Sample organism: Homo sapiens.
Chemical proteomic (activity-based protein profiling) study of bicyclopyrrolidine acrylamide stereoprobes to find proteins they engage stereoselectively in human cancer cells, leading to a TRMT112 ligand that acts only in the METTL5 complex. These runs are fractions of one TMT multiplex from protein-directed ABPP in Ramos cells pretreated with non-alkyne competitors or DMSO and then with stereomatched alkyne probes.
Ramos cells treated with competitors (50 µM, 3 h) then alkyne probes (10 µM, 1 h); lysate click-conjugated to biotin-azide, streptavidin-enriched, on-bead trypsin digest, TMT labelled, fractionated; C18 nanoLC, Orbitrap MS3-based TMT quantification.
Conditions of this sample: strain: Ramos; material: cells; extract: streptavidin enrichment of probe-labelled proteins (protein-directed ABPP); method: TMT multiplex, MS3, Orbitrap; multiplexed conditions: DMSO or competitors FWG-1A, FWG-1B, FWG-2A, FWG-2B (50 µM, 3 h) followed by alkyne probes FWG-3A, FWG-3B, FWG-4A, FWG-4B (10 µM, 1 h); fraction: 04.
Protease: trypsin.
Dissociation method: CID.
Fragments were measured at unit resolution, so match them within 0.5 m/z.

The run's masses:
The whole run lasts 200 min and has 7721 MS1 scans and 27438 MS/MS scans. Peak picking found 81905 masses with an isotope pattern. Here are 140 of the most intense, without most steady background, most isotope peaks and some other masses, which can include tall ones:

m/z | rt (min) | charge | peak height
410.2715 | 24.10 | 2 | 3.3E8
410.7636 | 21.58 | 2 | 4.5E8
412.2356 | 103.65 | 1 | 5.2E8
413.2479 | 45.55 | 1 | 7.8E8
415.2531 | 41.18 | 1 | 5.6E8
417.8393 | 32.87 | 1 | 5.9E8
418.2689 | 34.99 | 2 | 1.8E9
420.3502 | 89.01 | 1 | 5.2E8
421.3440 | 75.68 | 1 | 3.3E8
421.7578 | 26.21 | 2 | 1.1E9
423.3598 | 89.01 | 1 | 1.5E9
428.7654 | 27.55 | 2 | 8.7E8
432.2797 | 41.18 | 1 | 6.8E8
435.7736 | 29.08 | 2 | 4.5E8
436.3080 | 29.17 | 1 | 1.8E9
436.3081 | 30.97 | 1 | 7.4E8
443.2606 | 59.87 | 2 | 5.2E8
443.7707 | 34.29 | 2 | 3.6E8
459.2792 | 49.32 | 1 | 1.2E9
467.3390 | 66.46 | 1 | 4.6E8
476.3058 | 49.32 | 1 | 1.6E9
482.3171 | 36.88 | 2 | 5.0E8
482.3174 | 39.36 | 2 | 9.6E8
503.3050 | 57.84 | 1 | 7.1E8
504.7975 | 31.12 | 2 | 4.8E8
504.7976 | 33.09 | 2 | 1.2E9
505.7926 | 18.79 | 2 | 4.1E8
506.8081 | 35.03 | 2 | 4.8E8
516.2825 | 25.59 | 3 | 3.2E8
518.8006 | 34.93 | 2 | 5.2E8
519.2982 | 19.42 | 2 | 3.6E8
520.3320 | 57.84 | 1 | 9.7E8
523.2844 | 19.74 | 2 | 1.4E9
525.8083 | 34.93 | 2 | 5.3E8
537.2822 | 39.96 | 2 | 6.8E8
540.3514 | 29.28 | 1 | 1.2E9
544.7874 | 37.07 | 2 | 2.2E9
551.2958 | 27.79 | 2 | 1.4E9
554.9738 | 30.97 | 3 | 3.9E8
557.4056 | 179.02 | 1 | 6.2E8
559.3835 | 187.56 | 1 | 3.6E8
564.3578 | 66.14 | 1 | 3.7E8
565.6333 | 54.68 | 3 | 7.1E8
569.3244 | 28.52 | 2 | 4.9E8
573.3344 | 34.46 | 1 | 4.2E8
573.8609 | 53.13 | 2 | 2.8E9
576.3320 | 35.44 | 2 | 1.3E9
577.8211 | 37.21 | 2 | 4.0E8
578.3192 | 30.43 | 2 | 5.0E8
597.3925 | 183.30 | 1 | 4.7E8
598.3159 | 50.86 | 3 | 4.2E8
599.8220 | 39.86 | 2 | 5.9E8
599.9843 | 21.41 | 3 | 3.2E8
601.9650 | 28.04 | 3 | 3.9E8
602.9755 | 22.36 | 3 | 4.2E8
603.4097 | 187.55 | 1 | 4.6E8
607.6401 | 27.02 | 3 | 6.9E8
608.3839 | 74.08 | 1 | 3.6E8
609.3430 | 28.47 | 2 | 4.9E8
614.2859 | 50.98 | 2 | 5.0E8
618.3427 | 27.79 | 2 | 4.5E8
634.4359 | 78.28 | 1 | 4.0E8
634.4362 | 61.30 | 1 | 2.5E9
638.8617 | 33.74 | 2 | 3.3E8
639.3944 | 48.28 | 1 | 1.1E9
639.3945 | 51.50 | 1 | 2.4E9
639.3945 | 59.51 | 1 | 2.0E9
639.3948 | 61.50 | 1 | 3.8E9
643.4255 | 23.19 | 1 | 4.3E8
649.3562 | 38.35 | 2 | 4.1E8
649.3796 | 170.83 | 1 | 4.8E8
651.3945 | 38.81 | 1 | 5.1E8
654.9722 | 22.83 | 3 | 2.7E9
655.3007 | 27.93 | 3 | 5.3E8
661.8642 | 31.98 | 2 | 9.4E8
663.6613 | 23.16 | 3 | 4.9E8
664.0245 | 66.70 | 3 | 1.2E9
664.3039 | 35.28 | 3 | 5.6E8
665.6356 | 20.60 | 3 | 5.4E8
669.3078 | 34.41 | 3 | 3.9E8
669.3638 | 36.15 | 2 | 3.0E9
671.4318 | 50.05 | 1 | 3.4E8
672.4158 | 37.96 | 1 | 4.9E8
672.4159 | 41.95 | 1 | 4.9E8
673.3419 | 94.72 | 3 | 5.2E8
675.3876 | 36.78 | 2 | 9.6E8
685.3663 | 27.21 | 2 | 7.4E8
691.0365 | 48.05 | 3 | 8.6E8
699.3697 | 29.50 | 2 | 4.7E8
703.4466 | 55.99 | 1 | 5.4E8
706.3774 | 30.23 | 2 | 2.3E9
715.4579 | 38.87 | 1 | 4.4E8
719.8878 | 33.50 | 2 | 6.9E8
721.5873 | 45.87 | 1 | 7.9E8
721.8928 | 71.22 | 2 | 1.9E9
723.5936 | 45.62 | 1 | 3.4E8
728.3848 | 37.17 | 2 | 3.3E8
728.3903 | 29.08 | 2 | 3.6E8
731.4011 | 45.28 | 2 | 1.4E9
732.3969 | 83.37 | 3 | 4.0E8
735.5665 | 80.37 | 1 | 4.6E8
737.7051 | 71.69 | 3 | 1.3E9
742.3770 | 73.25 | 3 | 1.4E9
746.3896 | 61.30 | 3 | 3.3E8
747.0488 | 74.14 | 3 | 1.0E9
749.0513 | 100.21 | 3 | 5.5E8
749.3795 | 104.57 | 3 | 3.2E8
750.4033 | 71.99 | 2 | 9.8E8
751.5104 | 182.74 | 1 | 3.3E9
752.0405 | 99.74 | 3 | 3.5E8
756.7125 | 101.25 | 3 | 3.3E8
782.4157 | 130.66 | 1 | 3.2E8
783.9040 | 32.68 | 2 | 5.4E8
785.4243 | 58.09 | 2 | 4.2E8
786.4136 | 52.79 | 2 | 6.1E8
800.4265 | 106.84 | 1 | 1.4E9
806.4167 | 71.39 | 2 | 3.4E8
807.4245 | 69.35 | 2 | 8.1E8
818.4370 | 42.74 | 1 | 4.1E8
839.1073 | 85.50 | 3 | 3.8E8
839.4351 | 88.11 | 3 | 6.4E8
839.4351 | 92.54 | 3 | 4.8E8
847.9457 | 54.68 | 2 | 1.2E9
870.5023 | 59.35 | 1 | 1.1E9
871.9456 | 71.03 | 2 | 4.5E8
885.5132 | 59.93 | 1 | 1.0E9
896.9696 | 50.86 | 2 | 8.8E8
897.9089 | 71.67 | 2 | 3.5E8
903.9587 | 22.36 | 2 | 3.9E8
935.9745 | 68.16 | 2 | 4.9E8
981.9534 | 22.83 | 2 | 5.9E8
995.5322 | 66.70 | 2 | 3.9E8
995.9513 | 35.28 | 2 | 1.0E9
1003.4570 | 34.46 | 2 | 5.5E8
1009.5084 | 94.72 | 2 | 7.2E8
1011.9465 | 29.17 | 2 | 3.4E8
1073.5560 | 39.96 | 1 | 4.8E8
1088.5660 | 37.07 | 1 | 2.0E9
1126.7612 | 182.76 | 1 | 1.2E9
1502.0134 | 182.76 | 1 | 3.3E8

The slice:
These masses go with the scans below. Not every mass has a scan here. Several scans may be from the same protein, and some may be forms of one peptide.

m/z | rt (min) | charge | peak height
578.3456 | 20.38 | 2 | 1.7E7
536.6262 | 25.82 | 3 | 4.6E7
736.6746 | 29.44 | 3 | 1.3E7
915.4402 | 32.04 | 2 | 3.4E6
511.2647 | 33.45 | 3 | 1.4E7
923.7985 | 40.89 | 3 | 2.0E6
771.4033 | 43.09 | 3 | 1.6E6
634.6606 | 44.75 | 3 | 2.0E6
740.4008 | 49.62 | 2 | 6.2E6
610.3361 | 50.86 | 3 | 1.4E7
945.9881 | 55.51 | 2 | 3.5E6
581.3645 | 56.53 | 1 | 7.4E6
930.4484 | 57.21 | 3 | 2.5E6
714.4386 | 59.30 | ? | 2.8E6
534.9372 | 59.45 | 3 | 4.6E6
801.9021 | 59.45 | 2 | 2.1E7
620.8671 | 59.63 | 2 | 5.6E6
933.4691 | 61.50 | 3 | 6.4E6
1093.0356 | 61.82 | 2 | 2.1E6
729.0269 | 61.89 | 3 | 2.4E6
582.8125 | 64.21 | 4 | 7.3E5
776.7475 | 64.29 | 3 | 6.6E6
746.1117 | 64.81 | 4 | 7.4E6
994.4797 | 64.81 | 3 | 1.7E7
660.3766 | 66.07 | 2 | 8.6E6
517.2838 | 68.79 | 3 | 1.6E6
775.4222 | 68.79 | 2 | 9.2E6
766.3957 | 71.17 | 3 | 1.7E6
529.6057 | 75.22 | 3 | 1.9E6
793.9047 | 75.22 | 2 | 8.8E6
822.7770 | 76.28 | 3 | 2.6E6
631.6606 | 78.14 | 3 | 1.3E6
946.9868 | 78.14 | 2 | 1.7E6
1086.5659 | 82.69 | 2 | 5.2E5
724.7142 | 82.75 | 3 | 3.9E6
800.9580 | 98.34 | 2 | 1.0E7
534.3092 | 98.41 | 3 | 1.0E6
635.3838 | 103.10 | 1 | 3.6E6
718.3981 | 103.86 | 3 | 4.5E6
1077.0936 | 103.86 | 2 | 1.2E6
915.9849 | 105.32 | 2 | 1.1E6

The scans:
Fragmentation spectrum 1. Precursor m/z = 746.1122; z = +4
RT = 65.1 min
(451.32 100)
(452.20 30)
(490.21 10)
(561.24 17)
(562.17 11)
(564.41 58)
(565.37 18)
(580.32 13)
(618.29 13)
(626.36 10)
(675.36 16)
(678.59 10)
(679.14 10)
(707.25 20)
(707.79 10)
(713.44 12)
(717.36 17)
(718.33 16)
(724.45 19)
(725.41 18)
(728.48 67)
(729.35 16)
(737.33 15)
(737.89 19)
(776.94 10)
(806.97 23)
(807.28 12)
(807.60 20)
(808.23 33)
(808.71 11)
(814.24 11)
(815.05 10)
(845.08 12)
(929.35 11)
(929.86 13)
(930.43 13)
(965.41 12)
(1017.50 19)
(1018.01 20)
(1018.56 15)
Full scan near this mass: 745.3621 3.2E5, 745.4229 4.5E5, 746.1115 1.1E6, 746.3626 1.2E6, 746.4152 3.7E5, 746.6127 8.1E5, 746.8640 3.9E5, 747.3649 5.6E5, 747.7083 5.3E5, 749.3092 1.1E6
Identified fragments:
451.32: y1
564.41: y2
724.45: y3
490.21: b5
561.24: b6
618.29: b7
717.36: b8
452.20: y1 M+1
565.37: y2 M+1
Best hit: SIM(+15.99)AAAGVPVVEGYHGEDQSDQC(+57.02)LK(+304.21)
Estimated probability: 90%
Protein: Methylcrotonoyl-CoA carboxylase subunit alpha, mitochondrial (MCCC1, Q96RQ3)

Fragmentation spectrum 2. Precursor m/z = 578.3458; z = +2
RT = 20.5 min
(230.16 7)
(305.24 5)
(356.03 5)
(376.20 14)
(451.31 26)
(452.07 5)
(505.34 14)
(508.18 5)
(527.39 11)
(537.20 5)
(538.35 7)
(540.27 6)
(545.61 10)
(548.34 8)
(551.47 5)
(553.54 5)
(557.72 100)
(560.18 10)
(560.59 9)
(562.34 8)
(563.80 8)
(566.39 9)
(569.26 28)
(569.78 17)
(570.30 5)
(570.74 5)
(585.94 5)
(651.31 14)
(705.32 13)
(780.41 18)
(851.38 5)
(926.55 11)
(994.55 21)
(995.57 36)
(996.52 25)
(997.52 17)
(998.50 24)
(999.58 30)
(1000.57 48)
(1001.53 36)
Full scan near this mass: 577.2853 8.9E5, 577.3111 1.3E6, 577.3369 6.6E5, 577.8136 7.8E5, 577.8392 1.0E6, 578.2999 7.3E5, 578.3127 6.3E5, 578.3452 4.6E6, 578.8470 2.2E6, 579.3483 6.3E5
Identified fragments: none made
Best hit: unassigned

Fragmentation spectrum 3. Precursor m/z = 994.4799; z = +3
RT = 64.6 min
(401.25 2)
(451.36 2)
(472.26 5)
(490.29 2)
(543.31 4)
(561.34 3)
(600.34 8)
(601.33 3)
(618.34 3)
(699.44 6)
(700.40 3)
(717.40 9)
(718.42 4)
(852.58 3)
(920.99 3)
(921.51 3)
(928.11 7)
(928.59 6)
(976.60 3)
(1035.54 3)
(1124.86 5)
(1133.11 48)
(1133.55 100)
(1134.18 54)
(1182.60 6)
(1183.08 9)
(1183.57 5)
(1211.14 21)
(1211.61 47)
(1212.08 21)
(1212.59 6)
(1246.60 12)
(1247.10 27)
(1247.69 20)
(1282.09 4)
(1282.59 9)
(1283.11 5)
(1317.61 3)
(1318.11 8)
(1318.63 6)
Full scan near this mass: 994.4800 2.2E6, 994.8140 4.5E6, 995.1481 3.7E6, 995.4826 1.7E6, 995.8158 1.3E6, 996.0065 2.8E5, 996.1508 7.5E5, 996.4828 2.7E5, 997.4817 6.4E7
Same neutral mass as scan 1, in a different charge state and at about the same time. Shared peaks include scan 1's b5, b6, b7, b8 and y1.
Identified fragments:
451.36: y1
852.58: y4
920.99: y13 2+
1133.11: y17 2+
1183.08: y18 2+
1211.14: y19 2+
1247.10: y20 2+
1282.59: y21 2+
1317.61: y22 2+
490.29: b5
561.34: b6
618.34: b7
717.40: b8
976.60: y14-H2O 2+
401.25: b4-H2O
472.26: b5-H2O
543.31: b6-H2O
699.44: b8-H2O
700.40: b8-H2O M+1
718.42: b8 M+1
Best hit: SIM(+15.99)AAAGVPVVEGYHGEDQSDQC(+57.02)LK(+304.21)
Estimated probability: 90%
Protein: Methylcrotonoyl-CoA carboxylase subunit alpha, mitochondrial (MCCC1, Q96RQ3)

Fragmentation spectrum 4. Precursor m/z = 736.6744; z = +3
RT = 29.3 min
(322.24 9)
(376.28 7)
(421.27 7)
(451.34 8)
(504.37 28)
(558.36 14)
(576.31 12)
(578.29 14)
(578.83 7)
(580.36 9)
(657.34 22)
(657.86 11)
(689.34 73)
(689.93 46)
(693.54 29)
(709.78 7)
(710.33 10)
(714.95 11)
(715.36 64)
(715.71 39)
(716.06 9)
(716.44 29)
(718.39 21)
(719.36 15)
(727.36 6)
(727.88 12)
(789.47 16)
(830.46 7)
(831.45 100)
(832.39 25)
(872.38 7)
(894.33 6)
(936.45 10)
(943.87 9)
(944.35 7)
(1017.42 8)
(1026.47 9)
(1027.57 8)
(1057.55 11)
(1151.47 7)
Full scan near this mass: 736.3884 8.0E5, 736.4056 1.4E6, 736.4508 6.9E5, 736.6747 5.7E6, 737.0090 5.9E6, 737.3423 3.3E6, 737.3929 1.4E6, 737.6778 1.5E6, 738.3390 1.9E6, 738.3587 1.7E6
Identified fragments:
322.24: y2
421.27: y3
558.36: y4
718.39: y5
789.47: y6
936.45: y7
1151.47: y9
576.31: y9 2+
689.34: y11 2+
376.28: b1
504.37: b2
831.45: b5
1057.55: b7
710.33: b10 2+
894.33: b13 2+
943.87: b14 2+
1017.42: b15 2+
832.39: b5 M+1
Best hit: (+304.21)-AQPDDPESQM(+15.99)AC(+57.02)HVFR
Estimated probability: 99%
Protein: TBC1 domain family member 4 (TBC1D4, O60343)

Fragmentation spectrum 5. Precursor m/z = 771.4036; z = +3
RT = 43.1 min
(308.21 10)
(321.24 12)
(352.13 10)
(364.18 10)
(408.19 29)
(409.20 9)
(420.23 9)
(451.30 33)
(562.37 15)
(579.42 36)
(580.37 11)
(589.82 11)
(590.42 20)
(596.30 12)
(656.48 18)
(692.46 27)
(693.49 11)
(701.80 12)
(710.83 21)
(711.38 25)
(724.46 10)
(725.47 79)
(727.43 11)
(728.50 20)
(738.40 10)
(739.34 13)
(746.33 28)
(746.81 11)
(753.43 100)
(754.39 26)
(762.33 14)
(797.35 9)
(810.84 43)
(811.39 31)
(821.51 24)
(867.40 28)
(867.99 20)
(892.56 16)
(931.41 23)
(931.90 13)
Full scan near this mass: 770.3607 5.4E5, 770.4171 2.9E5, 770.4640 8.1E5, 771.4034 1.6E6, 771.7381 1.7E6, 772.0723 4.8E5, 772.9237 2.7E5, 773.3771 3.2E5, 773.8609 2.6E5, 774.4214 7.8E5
Identified fragments:
451.30: y1
579.42: y2
692.46: y3
821.51: y4
892.56: y5
797.35: b4
596.30: b7 2+
710.83: b9 2+
746.33: b10 2+
810.84: b11 2+
867.40: b12 2+
931.41: b13 2+
562.37: y2-NH3
701.80: b9-H2O 2+
580.37: y2 M+1
693.49: y3 M+1
Best hit: (+304.21)-EFTDHQETQAELQK(+304.21)
Estimated probability: 99%
Protein: Protein diaphanous homolog 3 (DIAPH3, Q9NSV4)

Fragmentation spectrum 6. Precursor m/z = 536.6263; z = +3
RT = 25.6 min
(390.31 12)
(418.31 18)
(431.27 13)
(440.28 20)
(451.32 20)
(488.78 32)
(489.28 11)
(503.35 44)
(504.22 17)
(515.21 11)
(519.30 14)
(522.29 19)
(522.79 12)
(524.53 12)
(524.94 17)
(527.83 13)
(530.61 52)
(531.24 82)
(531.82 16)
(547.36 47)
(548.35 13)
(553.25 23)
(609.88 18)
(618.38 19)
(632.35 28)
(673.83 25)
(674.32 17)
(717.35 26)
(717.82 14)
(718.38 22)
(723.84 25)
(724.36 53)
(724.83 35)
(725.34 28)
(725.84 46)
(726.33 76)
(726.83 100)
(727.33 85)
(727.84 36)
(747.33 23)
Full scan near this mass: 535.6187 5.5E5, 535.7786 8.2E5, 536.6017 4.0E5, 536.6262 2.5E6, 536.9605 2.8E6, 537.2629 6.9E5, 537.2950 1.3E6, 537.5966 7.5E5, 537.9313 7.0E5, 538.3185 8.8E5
Identified fragments:
503.35: y4
632.35: y5
747.33: y6
531.24: y9 2+
418.31: b1
547.36: b2
618.38: b3
431.27: b5 2+
488.78: b6 2+
553.25: b7 2+
609.88: b8 2+
673.83: b9 2+
717.35: b10 2+
390.31: y3 or a1
530.61: precursor-H2O 3+
504.22: y4 M+1
548.35: b2 M+1
Best hit: (+304.21)-LEASRDELQSR
Estimated probability: 99%
Protein: TBC1 domain family member 4 (TBC1D4, O60343)

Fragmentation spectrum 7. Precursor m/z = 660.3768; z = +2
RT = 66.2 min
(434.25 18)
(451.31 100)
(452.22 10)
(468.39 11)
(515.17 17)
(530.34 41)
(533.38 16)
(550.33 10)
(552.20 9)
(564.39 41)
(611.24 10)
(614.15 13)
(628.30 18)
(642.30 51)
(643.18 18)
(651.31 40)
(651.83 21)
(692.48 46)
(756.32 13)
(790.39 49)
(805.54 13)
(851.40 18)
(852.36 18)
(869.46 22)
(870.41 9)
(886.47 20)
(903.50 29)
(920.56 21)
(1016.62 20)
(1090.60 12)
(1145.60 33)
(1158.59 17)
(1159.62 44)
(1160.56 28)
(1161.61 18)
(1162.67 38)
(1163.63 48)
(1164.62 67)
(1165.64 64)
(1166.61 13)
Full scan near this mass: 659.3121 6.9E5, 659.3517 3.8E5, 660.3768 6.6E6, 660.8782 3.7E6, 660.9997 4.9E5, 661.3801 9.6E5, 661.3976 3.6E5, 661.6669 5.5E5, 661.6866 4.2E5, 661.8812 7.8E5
Identified fragments:
451.31: y1
564.39: y2
692.48: y3
805.54: y4
920.56: y5
1090.60: y7
515.17: b5
628.30: b6
756.32: b7
869.46: b8
434.25: y1-NH3
903.50: y5-NH3
1016.62: y6-NH3
611.24: b6-NH3
851.40: b8-H2O
852.36: b8-NH3
651.31: precursor-H2O 2+
452.22: y1 M+1
870.41: b8 M+1
Best hit: NDGLDIQLK(+304.21)
Estimated probability: 99%
Protein: Protein diaphanous homolog 3 (DIAPH3, Q9NSV4)

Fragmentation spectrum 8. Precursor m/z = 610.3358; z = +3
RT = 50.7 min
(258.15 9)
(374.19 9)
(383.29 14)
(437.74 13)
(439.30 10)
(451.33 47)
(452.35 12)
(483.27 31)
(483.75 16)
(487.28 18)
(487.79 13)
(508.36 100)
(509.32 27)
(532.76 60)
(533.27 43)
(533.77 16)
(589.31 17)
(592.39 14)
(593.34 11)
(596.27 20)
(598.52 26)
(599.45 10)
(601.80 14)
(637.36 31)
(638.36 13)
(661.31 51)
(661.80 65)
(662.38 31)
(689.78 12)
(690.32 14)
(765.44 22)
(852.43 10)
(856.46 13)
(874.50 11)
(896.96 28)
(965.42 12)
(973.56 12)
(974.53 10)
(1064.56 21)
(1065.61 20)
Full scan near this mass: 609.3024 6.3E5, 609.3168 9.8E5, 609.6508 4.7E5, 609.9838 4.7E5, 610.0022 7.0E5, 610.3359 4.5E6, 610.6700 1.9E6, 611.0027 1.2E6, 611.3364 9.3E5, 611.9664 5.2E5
Identified fragments:
451.33: y1
508.36: y2
637.36: y3
765.44: y4
383.29: y4 2+
589.31: y8 2+
852.43: b5
965.42: b6
483.27: b6 2+
1064.56: b7
532.76: b7 2+
661.80: b9 2+
690.32: b10 2+
509.32: y2 M+1
638.36: y3 M+1
Best hit: (+304.21)-M(+15.99)AEAELVQEGK(+304.21)
Estimated probability: 99%
Protein: Caspase-14 (CASP14, P31944), a common contaminant

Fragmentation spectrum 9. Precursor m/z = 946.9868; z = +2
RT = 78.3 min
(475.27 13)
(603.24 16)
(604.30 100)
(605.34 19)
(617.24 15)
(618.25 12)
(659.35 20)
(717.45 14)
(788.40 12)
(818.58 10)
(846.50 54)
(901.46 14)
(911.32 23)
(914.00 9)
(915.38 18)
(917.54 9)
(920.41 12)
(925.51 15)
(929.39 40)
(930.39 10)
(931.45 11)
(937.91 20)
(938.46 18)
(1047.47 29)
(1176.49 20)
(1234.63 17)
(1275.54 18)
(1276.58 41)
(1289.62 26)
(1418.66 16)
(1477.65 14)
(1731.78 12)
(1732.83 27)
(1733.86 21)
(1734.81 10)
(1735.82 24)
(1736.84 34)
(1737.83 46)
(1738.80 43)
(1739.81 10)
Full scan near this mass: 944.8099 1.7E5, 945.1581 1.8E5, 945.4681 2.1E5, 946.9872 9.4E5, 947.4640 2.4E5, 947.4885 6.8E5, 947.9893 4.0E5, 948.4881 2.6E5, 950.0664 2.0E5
Identified fragments:
659.35: y5
788.40: y6
1047.47: y8
1176.49: y9
1289.62: y10
1418.66: y11
475.27: b2
604.30: b3
717.45: b4
846.50: b5
1234.63: b8
1477.65: b10
931.45: y7-NH3
818.58: a5
917.54: a6
937.91: precursor-H2O 2+
605.34: b3 M+1
Best hit: (+304.21)-GLELEVC(+57.02)ENELQR
Estimated probability: 99%
Protein: Leucine zipper putative tumor suppressor 1 (LZTS1, Q9Y250)

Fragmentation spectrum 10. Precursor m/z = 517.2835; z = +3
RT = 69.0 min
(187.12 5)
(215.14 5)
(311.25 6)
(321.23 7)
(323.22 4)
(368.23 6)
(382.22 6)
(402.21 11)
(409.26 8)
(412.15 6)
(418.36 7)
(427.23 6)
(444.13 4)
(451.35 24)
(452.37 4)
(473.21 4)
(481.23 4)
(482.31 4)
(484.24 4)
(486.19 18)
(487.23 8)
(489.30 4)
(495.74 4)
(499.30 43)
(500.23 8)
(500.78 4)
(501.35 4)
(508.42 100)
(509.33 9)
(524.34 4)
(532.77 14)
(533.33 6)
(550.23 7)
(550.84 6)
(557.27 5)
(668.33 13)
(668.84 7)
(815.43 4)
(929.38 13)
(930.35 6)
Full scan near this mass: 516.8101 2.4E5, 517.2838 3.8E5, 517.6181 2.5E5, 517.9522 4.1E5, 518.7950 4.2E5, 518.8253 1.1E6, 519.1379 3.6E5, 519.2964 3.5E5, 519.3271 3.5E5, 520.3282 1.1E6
Identified fragments:
451.35: y1
508.42: y2
311.25: y3 2+
368.23: y4 2+
482.31: y6 2+
532.77: y7 2+
668.33: y10 2+
215.14: b2
486.19: b5
815.43: b8
929.38: b9
187.12: a2
452.37: y1 M+1
509.33: y2 M+1
930.35: b9 M+1
Best hit: DVDGVTDINLGK(+304.21)
Estimated probability: 99%
Protein: Monofunctional C1-tetrahydrofolate synthase, mitochondrial (MTHFD1L, Q6UB35)

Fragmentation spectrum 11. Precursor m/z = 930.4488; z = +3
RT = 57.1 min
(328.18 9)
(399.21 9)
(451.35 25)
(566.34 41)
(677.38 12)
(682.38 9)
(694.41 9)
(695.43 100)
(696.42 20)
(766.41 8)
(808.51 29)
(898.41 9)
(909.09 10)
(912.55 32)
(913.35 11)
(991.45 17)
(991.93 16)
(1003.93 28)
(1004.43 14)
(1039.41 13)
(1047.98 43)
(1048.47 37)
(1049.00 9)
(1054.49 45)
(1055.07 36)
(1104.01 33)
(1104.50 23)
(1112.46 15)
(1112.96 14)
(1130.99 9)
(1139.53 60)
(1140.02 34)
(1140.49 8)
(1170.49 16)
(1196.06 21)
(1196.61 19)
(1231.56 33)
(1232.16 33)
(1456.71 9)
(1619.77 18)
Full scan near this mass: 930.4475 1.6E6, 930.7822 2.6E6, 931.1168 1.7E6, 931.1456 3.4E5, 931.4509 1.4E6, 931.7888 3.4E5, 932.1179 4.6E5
Identified fragments:
451.35: y1
566.34: y2
695.43: y3
808.51: y4
1003.93: y14 2+
1054.49: y15 2+
1104.01: y16 2+
1139.53: y17 2+
1196.06: y18 2+
1231.56: y19 2+
328.18: b3
399.21: b4
682.38: b7
1456.71: b14
1619.77: b15
991.45: b18 2+
1047.98: b19 2+
1112.46: b20 2+
677.38: y3-H2O
766.41: b8-NH3
1039.41: b19-H2O 2+ or b19-NH3 2+
1170.49: y7 or b21 2+
696.42: y3 M+1
Best hit: NNVAIAVTYNHDGSYSM(+15.99)QIEDK(+304.21)
Estimated probability: 99%
Protein: Methylcrotonoyl-CoA carboxylase subunit alpha, mitochondrial (MCCC1, Q96RQ3)

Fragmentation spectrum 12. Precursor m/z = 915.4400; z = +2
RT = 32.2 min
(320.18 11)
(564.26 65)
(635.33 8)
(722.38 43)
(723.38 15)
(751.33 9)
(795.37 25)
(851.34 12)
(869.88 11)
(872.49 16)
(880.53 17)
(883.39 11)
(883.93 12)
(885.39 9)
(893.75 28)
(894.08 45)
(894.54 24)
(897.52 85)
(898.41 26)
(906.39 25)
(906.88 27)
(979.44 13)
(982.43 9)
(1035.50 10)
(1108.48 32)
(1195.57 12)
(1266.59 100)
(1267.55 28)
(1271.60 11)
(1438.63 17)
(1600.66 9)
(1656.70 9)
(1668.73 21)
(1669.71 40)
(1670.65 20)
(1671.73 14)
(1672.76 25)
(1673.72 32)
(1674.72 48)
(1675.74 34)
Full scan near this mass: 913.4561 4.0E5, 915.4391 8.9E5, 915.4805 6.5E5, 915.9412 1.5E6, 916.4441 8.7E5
Identified fragments:
722.38: y6
851.34: y7
1035.50: y9
1195.57: y10
1266.59: y11
1438.63: y13
564.26: b3
635.33: b4
795.37: b5
979.44: b7
1108.48: b8
1271.60: b9
880.53: a6
906.39: precursor-H2O 2+
723.38: y6 M+1
1267.55: y11 M+1
Best hit: (+304.21)-SGDAC(+57.02)IAEYQQAGR
Estimated probability: 99%
Protein: Bifunctional ligase/repressor BirA (birA, P06709, Escherichia coli), a common contaminant

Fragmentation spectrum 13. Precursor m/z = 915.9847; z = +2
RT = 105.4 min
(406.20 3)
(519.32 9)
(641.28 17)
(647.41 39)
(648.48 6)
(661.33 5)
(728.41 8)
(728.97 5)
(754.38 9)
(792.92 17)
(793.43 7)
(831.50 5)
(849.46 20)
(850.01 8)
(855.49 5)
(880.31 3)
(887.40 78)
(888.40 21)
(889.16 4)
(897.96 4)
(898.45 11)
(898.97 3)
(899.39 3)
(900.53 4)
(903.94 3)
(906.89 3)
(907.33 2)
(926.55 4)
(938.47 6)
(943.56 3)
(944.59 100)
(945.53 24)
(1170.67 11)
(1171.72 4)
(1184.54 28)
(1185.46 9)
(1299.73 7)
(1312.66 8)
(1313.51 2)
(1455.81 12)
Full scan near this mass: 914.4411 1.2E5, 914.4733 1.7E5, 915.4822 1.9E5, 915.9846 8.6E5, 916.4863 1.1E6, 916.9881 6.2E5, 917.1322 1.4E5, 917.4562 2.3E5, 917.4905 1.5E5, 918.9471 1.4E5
Identified fragments:
661.33: y6
887.40: y8
1184.54: y11
1312.66: y12
406.20: b1
519.32: b2
647.41: b3
831.50: b5
944.59: b6
1170.67: b8
1299.73: b9
1455.81: b11
926.55: b6-H2O
906.89: precursor-H2O 2+
648.48: b3 M+1
888.40: y8 M+1
945.53: b6 M+1
1171.72: b8 M+1
1185.46: y11 M+1
1313.51: y12 M+1
Best hit: (+304.21)-TLQPSLPEEGVELD
Estimated probability: 99%
Protein: Dedicator of cytokinesis protein 8 (DOCK8, Q8NF50)

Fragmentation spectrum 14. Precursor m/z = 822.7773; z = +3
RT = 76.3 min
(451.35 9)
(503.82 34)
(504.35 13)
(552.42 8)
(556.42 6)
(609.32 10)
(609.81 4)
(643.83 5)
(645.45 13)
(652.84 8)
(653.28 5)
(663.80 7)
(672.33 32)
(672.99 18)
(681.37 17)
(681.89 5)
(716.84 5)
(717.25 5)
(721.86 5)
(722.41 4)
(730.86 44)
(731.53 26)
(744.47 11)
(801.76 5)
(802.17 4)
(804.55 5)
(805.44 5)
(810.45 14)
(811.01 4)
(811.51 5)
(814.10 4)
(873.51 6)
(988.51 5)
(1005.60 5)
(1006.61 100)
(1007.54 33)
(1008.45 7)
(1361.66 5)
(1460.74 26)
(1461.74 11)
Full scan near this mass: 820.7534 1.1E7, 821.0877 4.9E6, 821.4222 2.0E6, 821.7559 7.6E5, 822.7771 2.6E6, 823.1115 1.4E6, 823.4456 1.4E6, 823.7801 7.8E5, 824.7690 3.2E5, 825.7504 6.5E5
Identified fragments:
451.35: y1
552.42: y2
681.37: y3
810.45: y4
1006.61: y6
503.82: y6 2+
645.45: b4
744.47: b5
873.51: b6
609.32: b9 2+
652.84: b10 2+
1361.66: b11
1460.74: b12
730.86: b12 2+
643.83: b10-H2O 2+
672.33: b11-H2O 2+
721.86: b12-H2O 2+
1007.54: y6 M+1
1461.74: b12 M+1
Best hit: (+304.21)-GALVVEDNDSGVPVEETK(+304.21)
Estimated probability: 99%
Protein: Pseudouridylate synthase 7 homolog (PUS7, Q96PZ0)

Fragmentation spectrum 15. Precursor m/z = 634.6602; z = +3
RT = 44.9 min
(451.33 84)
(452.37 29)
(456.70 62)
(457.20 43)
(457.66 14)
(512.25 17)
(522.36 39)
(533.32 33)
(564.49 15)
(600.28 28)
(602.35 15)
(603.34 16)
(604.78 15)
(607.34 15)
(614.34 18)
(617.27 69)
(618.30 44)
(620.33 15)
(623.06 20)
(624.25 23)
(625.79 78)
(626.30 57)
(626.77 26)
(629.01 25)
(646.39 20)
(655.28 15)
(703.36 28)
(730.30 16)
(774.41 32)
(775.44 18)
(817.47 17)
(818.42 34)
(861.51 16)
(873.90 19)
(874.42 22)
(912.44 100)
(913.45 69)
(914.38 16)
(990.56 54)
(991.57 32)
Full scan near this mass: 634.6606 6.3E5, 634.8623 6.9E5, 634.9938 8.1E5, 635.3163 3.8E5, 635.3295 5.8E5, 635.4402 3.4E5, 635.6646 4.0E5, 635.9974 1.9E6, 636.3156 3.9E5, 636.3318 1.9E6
Identified fragments:
655.28: y5
912.44: y7
456.70: y7 2+
600.28: y10 2+
533.32: b2
646.39: b3
703.36: b4
774.41: b5
861.51: b6
990.56: b7
624.25: b9 2+
512.25: y8-H2O 2+
775.44: b5 M+1
913.45: y7 M+1
991.57: b7 M+1
Best hit: (+304.21)-VELGASEPC(+57.02)TLEHR
Estimated probability: 99%
Protein: Tastin (TROAP, Q12815)

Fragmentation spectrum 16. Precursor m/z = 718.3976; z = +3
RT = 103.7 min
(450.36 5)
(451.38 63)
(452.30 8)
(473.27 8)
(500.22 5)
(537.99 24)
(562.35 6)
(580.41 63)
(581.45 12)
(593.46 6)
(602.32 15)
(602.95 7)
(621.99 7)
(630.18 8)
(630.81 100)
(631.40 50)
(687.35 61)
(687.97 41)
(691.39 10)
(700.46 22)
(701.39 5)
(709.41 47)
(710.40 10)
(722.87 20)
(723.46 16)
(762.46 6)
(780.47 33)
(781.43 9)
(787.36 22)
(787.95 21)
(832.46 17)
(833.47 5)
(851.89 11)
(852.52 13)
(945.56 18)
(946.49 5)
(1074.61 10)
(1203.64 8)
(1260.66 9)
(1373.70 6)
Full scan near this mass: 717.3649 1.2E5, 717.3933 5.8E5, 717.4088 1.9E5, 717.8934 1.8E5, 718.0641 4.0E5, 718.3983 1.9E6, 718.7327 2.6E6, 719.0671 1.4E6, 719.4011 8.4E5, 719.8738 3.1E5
Identified fragments:
451.38: y1
580.41: y2
709.41: y3
780.47: y4
832.46: b5
945.56: b6
473.27: b6 2+
1074.61: b7
537.99: b7 2+
1203.64: b8
602.32: b8 2+
1260.66: b9
630.81: b9 2+
1373.70: b10
687.35: b10 2+
722.87: b11 2+
787.36: b12 2+
851.89: b13 2+
691.39: y3-H2O
762.46: y4-H2O
593.46: b8-H2O 2+
621.99: b9-H2O 2+
452.30: y1 M+1
581.45: y2 M+1
710.40: y3 M+1
781.43: y4 M+1
833.47: b5 M+1
946.49: b6 M+1
Best hit: (+304.21)-VADLELEEGLAEEK(+304.21)
Estimated probability: 99%
Protein: Calcium/calmodulin-dependent protein kinase type IV (CAMK4, Q16566)

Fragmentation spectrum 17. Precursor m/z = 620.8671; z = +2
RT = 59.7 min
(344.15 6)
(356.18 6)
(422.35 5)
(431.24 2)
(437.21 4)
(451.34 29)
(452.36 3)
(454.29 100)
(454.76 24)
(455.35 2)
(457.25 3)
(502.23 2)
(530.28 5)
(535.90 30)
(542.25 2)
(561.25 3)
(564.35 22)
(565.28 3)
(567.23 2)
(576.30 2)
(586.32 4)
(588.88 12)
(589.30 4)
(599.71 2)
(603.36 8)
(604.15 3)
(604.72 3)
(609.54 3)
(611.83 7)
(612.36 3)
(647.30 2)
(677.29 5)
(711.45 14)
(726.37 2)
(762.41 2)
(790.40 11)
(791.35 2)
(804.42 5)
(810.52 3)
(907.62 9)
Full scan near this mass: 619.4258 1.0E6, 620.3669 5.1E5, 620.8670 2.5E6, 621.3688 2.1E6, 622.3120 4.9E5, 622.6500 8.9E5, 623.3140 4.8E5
Identified fragments:
451.34: y1
564.35: y2
711.45: y3
810.52: y4
907.62: y5
454.29: y5 2+
535.90: y6 2+
431.24: b4
530.28: b5
677.29: b6
790.40: b7
762.41: a7
611.83: precursor-H2O 2+
452.36: y1 M+1
565.28: y2 M+1
791.35: b7 M+1
Best hit: IGYPVM(+15.99)IK(+304.21)
Estimated probability: 99%
Protein: Methylcrotonoyl-CoA carboxylase subunit alpha, mitochondrial (MCCC1, Q96RQ3) (or a close relative)

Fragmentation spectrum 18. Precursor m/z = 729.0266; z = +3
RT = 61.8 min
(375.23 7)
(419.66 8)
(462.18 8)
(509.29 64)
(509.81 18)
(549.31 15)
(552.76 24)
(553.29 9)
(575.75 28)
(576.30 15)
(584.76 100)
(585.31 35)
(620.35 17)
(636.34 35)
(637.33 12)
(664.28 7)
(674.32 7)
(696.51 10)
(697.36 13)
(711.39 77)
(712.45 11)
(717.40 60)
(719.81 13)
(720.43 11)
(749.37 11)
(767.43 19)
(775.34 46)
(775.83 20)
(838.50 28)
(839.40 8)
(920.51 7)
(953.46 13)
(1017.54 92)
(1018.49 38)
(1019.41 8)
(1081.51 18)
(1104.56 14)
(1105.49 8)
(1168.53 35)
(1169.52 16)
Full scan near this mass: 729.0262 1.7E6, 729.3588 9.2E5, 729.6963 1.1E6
Identified fragments:
375.23: y3
462.18: y4
549.31: y5
636.34: y6
920.51: y9
1017.54: y10
509.29: y10 2+
1104.56: y11
552.76: y11 2+
674.32: y13 2+
620.35: b3
767.43: b4
838.50: b5
419.66: b5 2+
953.46: b6
1081.51: b7
1168.53: b8
584.76: b8 2+
775.34: b12 2+
749.37: y7 or b4-H2O
637.33: y6 M+1
839.40: b5 M+1
1018.49: y10 M+1
1105.49: y11 M+1
1169.52: b8 M+1
Best hit: (+304.21)-ADEFADQSPGNLSSSSLR
Estimated probability: 99%
Protein: Protein aurora borealis (BORA, Q6PGQ7)

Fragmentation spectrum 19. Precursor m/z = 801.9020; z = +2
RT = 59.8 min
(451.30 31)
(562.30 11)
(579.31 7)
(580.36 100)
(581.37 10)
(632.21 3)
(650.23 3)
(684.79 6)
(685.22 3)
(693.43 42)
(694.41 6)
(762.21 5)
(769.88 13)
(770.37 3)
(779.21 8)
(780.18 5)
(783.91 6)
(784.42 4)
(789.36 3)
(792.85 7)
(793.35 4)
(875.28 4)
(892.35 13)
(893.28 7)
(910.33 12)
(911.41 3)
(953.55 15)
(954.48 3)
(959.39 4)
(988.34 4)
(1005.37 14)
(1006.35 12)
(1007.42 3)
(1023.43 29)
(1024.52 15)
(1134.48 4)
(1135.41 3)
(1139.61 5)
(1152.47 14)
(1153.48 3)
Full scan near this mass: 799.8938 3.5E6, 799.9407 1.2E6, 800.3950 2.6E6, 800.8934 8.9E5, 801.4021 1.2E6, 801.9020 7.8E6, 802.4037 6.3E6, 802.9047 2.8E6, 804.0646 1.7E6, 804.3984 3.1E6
Identified fragments:
451.30: y1
580.36: y2
693.43: y3
953.55: y5
1139.61: y7
579.31: b5
650.23: b6
910.33: b8
1023.43: b9
1152.47: b10
562.30: y2-H2O
632.21: b6-H2O
779.21: b7-H2O
892.35: b8-H2O
1005.37: b9-H2O
1134.48: b10-H2O
792.85: precursor-H2O 2+
581.37: y2 M+1
694.41: y3 M+1
911.41: b8 M+1
954.48: y5 M+1
1153.48: b10 M+1
Best hit: SFNDDAM(+15.99)LIEK(+304.21)
Estimated probability: 99%
Protein: Methylcrotonoyl-CoA carboxylase subunit alpha, mitochondrial (MCCC1, Q96RQ3)

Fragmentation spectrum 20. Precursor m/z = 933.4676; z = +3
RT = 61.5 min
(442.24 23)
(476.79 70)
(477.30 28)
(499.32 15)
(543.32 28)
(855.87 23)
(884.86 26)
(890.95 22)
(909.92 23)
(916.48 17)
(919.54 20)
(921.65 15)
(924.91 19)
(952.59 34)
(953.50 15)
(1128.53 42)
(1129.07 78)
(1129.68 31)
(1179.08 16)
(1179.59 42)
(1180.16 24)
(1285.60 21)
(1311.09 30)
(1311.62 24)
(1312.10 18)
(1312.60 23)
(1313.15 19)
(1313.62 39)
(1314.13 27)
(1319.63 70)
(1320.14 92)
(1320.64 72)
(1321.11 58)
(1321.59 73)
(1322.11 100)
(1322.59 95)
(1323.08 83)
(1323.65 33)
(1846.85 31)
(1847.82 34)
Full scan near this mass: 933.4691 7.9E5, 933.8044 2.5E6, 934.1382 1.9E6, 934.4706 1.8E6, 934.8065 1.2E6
Identified fragments:
952.59: y5
476.79: y5 2+
1128.53: y16 2+
1179.08: y17 2+
442.24: b1
543.32: b2
1846.85: b13
855.87: b16 3+
884.86: b17 3+
953.50: y5 M+1
1847.82: b13 M+1
Best hit: (+304.21)-HTPLVEFEEEESDK(+304.21)RESE
Estimated probability: 60%
Protein: Methylcrotonoyl-CoA carboxylase subunit alpha, mitochondrial (MCCC1, Q96RQ3), if the peptide is right

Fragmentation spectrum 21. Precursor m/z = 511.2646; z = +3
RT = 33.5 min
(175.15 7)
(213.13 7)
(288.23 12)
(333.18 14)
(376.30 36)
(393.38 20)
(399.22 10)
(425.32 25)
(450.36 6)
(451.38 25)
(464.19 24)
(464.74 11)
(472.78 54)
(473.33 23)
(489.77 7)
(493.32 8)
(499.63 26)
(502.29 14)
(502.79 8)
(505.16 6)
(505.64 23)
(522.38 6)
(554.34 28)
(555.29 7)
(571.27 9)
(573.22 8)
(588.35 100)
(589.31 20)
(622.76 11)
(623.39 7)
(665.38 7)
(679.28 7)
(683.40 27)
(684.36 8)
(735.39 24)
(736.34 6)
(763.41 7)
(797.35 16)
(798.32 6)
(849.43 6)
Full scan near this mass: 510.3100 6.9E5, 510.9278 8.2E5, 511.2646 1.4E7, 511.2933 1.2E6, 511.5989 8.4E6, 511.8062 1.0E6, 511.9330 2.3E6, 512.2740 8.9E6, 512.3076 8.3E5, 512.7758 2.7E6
Identified fragments:
175.15: y1
288.23: y2
425.32: y3
213.13: y3 2+
554.34: y4
683.40: y5
797.35: y6
399.22: y6 2+
472.78: y7 2+
376.30: b1
473.33: b2
588.35: b3
735.39: b4
849.43: b5
489.77: b6 2+
622.76: b8 2+
679.28: b9 2+
665.38: y5-H2O
333.18: y5-H2O 2+
505.64: precursor-H2O 3+
555.29: y4 M+1
589.31: b3 M+1
684.36: y5 M+1
736.34: b4 M+1
798.32: y6 M+1
Best hit: (+304.21)-APDFNEEHLR
Estimated probability: 99%
Protein: Dedicator of cytokinesis protein 8 (DOCK8, Q8NF50)

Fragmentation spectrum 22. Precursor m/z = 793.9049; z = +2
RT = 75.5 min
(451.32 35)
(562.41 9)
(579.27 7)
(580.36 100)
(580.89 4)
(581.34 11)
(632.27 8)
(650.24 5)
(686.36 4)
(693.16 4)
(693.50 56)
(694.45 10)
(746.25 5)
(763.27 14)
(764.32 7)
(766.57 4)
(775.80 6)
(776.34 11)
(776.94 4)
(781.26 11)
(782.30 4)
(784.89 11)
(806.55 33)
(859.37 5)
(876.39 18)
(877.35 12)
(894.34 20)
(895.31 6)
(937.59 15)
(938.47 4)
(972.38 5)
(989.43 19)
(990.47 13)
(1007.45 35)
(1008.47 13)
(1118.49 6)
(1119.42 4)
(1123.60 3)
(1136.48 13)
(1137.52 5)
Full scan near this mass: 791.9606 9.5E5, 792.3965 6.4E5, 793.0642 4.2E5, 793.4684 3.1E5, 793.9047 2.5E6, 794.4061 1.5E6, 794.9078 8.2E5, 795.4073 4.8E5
Relative to scan 19, the neutral mass is about 15.99 Da lighter. The peaks in common include scan 19's b5, b6, y1, y2 and y3. Shifted by that mass: that scan's b8 to 894.34, b9 to 1007.45, b10 to 1136.48, y5 to 937.59, y7 to 1123.60.
Identified fragments:
451.32: y1
580.36: y2
693.50: y3
806.55: y4
937.59: y5
1123.60: y7
579.27: b5
650.24: b6
781.26: b7
894.34: b8
1007.45: b9
1136.48: b10
632.27: b6-H2O
763.27: b7-H2O
876.39: b8-H2O
989.43: b9-H2O
1118.49: b10-H2O
562.41: y7 2+ or y2-H2O
784.89: precursor-H2O 2+
694.45: y3 M+1
782.30: b7 M+1
895.31: b8 M+1
938.47: y5 M+1
1008.47: b9 M+1
1137.52: b10 M+1
Best hit: SFNDDAMLIEK(+304.21)
Estimated probability: 99%
Protein: Methylcrotonoyl-CoA carboxylase subunit alpha, mitochondrial (MCCC1, Q96RQ3)

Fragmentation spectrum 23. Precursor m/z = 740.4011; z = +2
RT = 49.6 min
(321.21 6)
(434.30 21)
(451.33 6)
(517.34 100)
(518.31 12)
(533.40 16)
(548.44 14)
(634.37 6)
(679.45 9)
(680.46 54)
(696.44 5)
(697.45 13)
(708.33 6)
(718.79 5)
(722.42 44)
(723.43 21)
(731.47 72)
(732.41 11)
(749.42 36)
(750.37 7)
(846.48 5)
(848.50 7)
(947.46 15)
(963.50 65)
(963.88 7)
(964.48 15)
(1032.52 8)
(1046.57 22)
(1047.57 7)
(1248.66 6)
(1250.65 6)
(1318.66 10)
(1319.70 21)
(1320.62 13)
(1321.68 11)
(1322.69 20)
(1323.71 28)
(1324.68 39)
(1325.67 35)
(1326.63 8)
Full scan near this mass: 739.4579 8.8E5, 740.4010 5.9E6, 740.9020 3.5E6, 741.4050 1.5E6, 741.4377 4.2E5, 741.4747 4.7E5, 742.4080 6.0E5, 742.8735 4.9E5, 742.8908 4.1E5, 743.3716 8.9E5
Identified fragments:
517.34: y5
846.48: y8
947.46: y9
1046.57: y10
434.30: b1
533.40: b2
634.37: b3
749.42: b4
848.50: b5
963.50: b6
1248.66: b9
1032.52: b7-H2O
518.31: y5 M+1
750.37: b4 M+1
1047.57: y10 M+1
Best hit: (+304.21)-EVTDVDSVVGR
Estimated probability: 99%
Protein: Dedicator of cytokinesis protein 8 (DOCK8, Q8NF50)

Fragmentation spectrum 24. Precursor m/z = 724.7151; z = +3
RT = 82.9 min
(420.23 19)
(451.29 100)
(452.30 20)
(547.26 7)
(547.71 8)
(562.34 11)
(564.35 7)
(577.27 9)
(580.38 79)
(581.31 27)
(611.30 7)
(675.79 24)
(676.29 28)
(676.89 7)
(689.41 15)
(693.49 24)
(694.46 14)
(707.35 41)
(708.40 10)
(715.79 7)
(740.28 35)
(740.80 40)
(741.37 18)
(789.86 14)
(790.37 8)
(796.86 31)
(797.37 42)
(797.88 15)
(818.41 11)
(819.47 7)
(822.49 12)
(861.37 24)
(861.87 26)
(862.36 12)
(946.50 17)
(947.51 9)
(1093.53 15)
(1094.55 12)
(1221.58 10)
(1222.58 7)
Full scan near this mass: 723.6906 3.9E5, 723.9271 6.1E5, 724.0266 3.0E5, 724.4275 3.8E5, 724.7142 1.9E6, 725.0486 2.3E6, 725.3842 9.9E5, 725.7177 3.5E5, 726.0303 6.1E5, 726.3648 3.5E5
Identified fragments:
451.29: y1
580.38: y2
693.49: y3
822.49: y4
420.23: b1
689.41: b4
818.41: b5
946.50: b6
1093.53: b7
547.71: b7 2+
1221.58: b8
611.30: b8 2+
675.79: b9 2+
740.80: b10 2+
797.37: b11 2+
861.87: b12 2+
562.34: y2-H2O
452.30: y1 M+1
581.31: y2 M+1
694.46: y3 M+1
947.51: b6 M+1
1094.55: b7 M+1
1222.58: b8 M+1
Best hit: (+304.21)-DPTAEQFQEELEK(+304.21)
Estimated probability: 99%
Protein: Caspase-14 (CASP14, P31944), a common contaminant

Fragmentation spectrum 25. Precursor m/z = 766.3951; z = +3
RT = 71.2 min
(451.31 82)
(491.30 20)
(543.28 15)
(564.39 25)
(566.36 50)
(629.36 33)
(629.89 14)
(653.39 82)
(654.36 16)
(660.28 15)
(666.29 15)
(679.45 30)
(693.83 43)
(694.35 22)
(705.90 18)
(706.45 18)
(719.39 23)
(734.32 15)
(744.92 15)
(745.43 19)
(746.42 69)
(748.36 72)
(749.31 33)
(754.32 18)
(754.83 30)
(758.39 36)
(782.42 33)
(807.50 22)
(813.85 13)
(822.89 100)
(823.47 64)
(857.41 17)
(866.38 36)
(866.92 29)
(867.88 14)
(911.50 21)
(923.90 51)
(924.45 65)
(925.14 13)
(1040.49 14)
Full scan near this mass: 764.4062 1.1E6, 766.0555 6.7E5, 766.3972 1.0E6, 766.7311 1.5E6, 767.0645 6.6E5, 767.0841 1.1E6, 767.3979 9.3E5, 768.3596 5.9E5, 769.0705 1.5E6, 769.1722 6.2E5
Identified fragments:
451.31: y1
566.36: y2
653.39: y3
782.42: y4
911.50: y5
1040.49: y6
543.28: b2
491.30: b6 2+
629.36: b8 2+
693.83: b9 2+
758.39: b10 2+
822.89: b11 2+
866.38: b12 2+
923.90: b13 2+
857.41: b12-H2O 2+
654.36: y3 M+1
Best hit: (+304.21)-HTPLVEFEEEESDK(+304.21)
Estimated probability: 99%
Protein: Methylcrotonoyl-CoA carboxylase subunit alpha, mitochondrial (MCCC1, Q96RQ3)

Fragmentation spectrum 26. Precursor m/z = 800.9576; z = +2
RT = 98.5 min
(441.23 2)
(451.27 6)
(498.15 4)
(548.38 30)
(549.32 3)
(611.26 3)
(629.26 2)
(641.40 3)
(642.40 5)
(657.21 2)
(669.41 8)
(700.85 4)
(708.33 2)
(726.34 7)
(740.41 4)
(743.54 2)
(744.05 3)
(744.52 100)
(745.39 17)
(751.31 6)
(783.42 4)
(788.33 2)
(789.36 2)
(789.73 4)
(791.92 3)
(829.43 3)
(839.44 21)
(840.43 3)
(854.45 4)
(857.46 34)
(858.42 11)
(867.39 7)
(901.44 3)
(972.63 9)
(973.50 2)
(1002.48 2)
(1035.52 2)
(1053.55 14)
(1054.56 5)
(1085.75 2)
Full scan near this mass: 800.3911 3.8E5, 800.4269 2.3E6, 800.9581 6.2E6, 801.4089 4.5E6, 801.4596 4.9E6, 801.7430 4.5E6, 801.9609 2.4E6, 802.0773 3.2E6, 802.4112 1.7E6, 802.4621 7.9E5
Identified fragments:
451.27: y1
548.38: y2
744.52: y4
972.63: y6
1085.75: y7
629.26: b6
857.46: b8
1053.55: b10
498.15: b5-H2O
611.26: b6-H2O
726.34: b7-H2O
839.44: b8-H2O
1035.52: b10-H2O
829.43: a8
791.92: precursor-H2O 2+
549.32: y2 M+1
745.39: y4 M+1
840.43: b8-H2O M+1
858.42: b8 M+1
973.50: y6 M+1
1054.56: b10 M+1
Best hit: EGSIEIDIPVPK(+304.21)
Estimated probability: 99%
Protein: Methylcrotonoyl-CoA carboxylase subunit alpha, mitochondrial (MCCC1, Q96RQ3)

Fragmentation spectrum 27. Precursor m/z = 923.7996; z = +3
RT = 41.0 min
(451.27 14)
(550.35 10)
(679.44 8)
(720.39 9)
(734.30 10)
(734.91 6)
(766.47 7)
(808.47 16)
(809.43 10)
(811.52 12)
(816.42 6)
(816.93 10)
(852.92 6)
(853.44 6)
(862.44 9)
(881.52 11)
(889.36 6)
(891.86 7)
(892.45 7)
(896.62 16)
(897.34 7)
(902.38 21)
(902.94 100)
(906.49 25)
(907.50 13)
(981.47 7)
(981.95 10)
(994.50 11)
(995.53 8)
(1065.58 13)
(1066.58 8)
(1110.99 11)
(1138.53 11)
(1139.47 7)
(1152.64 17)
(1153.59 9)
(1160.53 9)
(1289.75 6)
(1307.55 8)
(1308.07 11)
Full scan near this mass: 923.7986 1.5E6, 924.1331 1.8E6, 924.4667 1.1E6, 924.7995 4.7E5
Identified fragments:
451.27: y1
550.35: y2
679.44: y3
808.47: y4
994.50: y6
1065.58: y7
1152.64: y8
1289.75: y9
816.93: y13 2+
1138.53: b8
852.92: b14 2+
981.95: b17 2+
1110.99: b19 2+
1160.53: b20 2+
906.49: y5-NH3
907.50: y5-NH3 M+1
1139.47: b8 M+1
1153.59: y8 M+1
Best hit: (+304.21)-VM(+15.99)SSSNPDLAGTHSAADEEVK(+304.21)
Estimated probability: 99%
Protein: Dedicator of cytokinesis protein 8 (DOCK8, Q8NF50)

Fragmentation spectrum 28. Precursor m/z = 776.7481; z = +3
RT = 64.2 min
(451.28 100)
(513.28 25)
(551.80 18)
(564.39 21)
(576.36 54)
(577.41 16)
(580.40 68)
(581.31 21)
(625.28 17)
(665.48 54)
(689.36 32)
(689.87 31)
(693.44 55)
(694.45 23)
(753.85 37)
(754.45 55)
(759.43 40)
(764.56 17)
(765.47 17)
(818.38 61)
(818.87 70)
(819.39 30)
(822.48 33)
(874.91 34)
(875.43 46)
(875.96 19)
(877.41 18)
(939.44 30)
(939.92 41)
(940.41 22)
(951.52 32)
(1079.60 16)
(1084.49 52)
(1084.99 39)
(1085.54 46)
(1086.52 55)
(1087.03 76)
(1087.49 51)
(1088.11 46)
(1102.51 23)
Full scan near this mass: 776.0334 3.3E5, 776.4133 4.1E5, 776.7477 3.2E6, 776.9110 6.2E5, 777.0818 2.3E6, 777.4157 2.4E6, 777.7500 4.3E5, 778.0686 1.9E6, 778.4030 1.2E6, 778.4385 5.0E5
Compared with scan 24, the neutral mass is about 156.10 Da heavier. The peaks in common include scan 24's y1, y2, y3 and y4. Moved by the same mass, divided by the ion's charge: that scan's b1 to 576.36 (b2 here), b6 to 1102.51 (b7 here), b7 2+ to 625.28 (b8 2+ here), b8 2+ to 689.36 (b9 2+ here), b9 2+ to 753.85 (b10 2+ here).
Identified fragments:
451.28: y1
580.40: y2
693.44: y3
822.48: y4
951.52: y5
1079.60: y6
877.41: y12 2+
576.36: b2
1102.51: b7
551.80: b7 2+
625.28: b8 2+
689.36: b9 2+
753.85: b10 2+
818.87: b11 2+
875.43: b12 2+
939.92: b13 2+
577.41: b2 M+1
581.31: y2 M+1
694.45: y3 M+1
Best hit: (+304.21)-RDPTAEQFQEELEK(+304.21)
Estimated probability: 99%
Protein: Caspase-14 (CASP14, P31944), a common contaminant

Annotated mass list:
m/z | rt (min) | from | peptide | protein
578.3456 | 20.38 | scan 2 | not assigned | -
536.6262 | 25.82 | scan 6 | (+304.21)-LEASRDELQSR | TBC1D4
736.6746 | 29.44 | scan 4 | (+304.21)-AQPDDPESQM(+15.99)AC(+57.02)HVFR | TBC1D4
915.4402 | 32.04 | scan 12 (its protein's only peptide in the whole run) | (+304.21)-SGDAC(+57.02)IAEYQQAGR | birA of Escherichia coli, a contaminant (rests on one peptide)
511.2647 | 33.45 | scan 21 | (+304.21)-APDFNEEHLR | DOCK8
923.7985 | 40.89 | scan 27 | (+304.21)-VM(+15.99)SSSNPDLAGTHSAADEEVK(+304.21) | DOCK8
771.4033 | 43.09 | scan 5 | (+304.21)-EFTDHQETQAELQK(+304.21) | DIAPH3
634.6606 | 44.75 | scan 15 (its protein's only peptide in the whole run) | (+304.21)-VELGASEPC(+57.02)TLEHR | TROAP (rests on one peptide)
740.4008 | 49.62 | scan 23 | (+304.21)-EVTDVDSVVGR | DOCK8
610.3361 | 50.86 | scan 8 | (+304.21)-M(+15.99)AEAELVQEGK(+304.21) | CASP14, a contaminant
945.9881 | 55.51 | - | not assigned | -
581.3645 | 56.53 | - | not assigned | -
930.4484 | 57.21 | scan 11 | NNVAIAVTYNHDGSYSM(+15.99)QIEDK(+304.21) | MCCC1
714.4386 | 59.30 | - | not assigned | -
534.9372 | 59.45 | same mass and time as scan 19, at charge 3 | SFNDDAM(+15.99)LIEK(+304.21) | MCCC1
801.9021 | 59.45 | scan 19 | SFNDDAM(+15.99)LIEK(+304.21) | MCCC1
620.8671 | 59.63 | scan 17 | IGYPVM(+15.99)IK(+304.21) | MCCC1 (or a close relative)
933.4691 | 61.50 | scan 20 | (+304.21)-HTPLVEFEEEESDK(+304.21)RESE (uncertain) | MCCC1, if the peptide is right
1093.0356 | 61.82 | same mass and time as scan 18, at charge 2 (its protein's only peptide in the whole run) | (+304.21)-ADEFADQSPGNLSSSSLR | BORA (rests on one peptide)
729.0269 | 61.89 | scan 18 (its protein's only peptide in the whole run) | (+304.21)-ADEFADQSPGNLSSSSLR | BORA (rests on one peptide)
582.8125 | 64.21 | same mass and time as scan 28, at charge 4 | (+304.21)-RDPTAEQFQEELEK(+304.21) | CASP14, a contaminant
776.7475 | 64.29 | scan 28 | (+304.21)-RDPTAEQFQEELEK(+304.21) | CASP14, a contaminant
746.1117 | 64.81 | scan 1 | SIM(+15.99)AAAGVPVVEGYHGEDQSDQC(+57.02)LK(+304.21) | MCCC1
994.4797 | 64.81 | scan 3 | SIM(+15.99)AAAGVPVVEGYHGEDQSDQC(+57.02)LK(+304.21) | MCCC1
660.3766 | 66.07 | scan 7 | NDGLDIQLK(+304.21) | DIAPH3
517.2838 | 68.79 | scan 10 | DVDGVTDINLGK(+304.21) | MTHFD1L
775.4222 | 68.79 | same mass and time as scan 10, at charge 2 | DVDGVTDINLGK(+304.21) | MTHFD1L
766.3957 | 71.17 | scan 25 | (+304.21)-HTPLVEFEEEESDK(+304.21) | MCCC1
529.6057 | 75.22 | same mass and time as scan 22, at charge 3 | SFNDDAMLIEK(+304.21) | MCCC1
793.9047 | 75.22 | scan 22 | SFNDDAMLIEK(+304.21) | MCCC1
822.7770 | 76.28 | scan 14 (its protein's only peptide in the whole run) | (+304.21)-GALVVEDNDSGVPVEETK(+304.21) | PUS7 (rests on one peptide)
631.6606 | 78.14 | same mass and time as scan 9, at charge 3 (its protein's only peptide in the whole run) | (+304.21)-GLELEVC(+57.02)ENELQR | LZTS1 (rests on one peptide)
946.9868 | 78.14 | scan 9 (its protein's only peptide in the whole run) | (+304.21)-GLELEVC(+57.02)ENELQR | LZTS1 (rests on one peptide)
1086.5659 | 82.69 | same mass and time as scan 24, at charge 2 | (+304.21)-DPTAEQFQEELEK(+304.21) | CASP14, a contaminant
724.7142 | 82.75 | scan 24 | (+304.21)-DPTAEQFQEELEK(+304.21) | CASP14, a contaminant
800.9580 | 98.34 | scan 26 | EGSIEIDIPVPK(+304.21) | MCCC1
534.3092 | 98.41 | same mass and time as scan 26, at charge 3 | EGSIEIDIPVPK(+304.21) | MCCC1
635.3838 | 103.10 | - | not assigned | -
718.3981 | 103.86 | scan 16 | (+304.21)-VADLELEEGLAEEK(+304.21) | CAMK4
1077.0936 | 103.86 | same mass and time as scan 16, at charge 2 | (+304.21)-VADLELEEGLAEEK(+304.21) | CAMK4
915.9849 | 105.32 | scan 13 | (+304.21)-TLQPSLPEEGVELD | DOCK8

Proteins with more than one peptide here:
- Scans 1, 3, 11, 17, 19, 22, 25 and 26: 6 peptides of Methylcrotonoyl-CoA carboxylase subunit alpha, mitochondrial (MCCC1, Q96RQ3). These scans cover residues 168-192, 198-205, 238-248, 560-581, 624-635 and 708-721 of its 725 residues. 1 of the peptides could also come from a close relative. Scan 20 may belong here too.
- Scans 4 and 6: 2 peptides of TBC1 domain family member 4 (TBC1D4, O60343). These scans cover residues 145-160 and 863-873 of its 1298 residues.
- Scans 5 and 7: 2 peptides of Protein diaphanous homolog 3 (DIAPH3, Q9NSV4). These scans cover residues 382-390 and 519-532 of its 1193 residues.
- Scans 8, 24 and 28: 3 peptides of Caspase-14 (CASP14, P31944), a common contaminant. These scans cover residues 54-67 and 213-223 of its 242 residues.
- Scans 13, 21, 23 and 27: 4 peptides of Dedicator of cytokinesis protein 8 (DOCK8, Q8NF50). These scans cover residues 102-115, 420-430, 900-920 and 1562-1571 of its 2099 residues.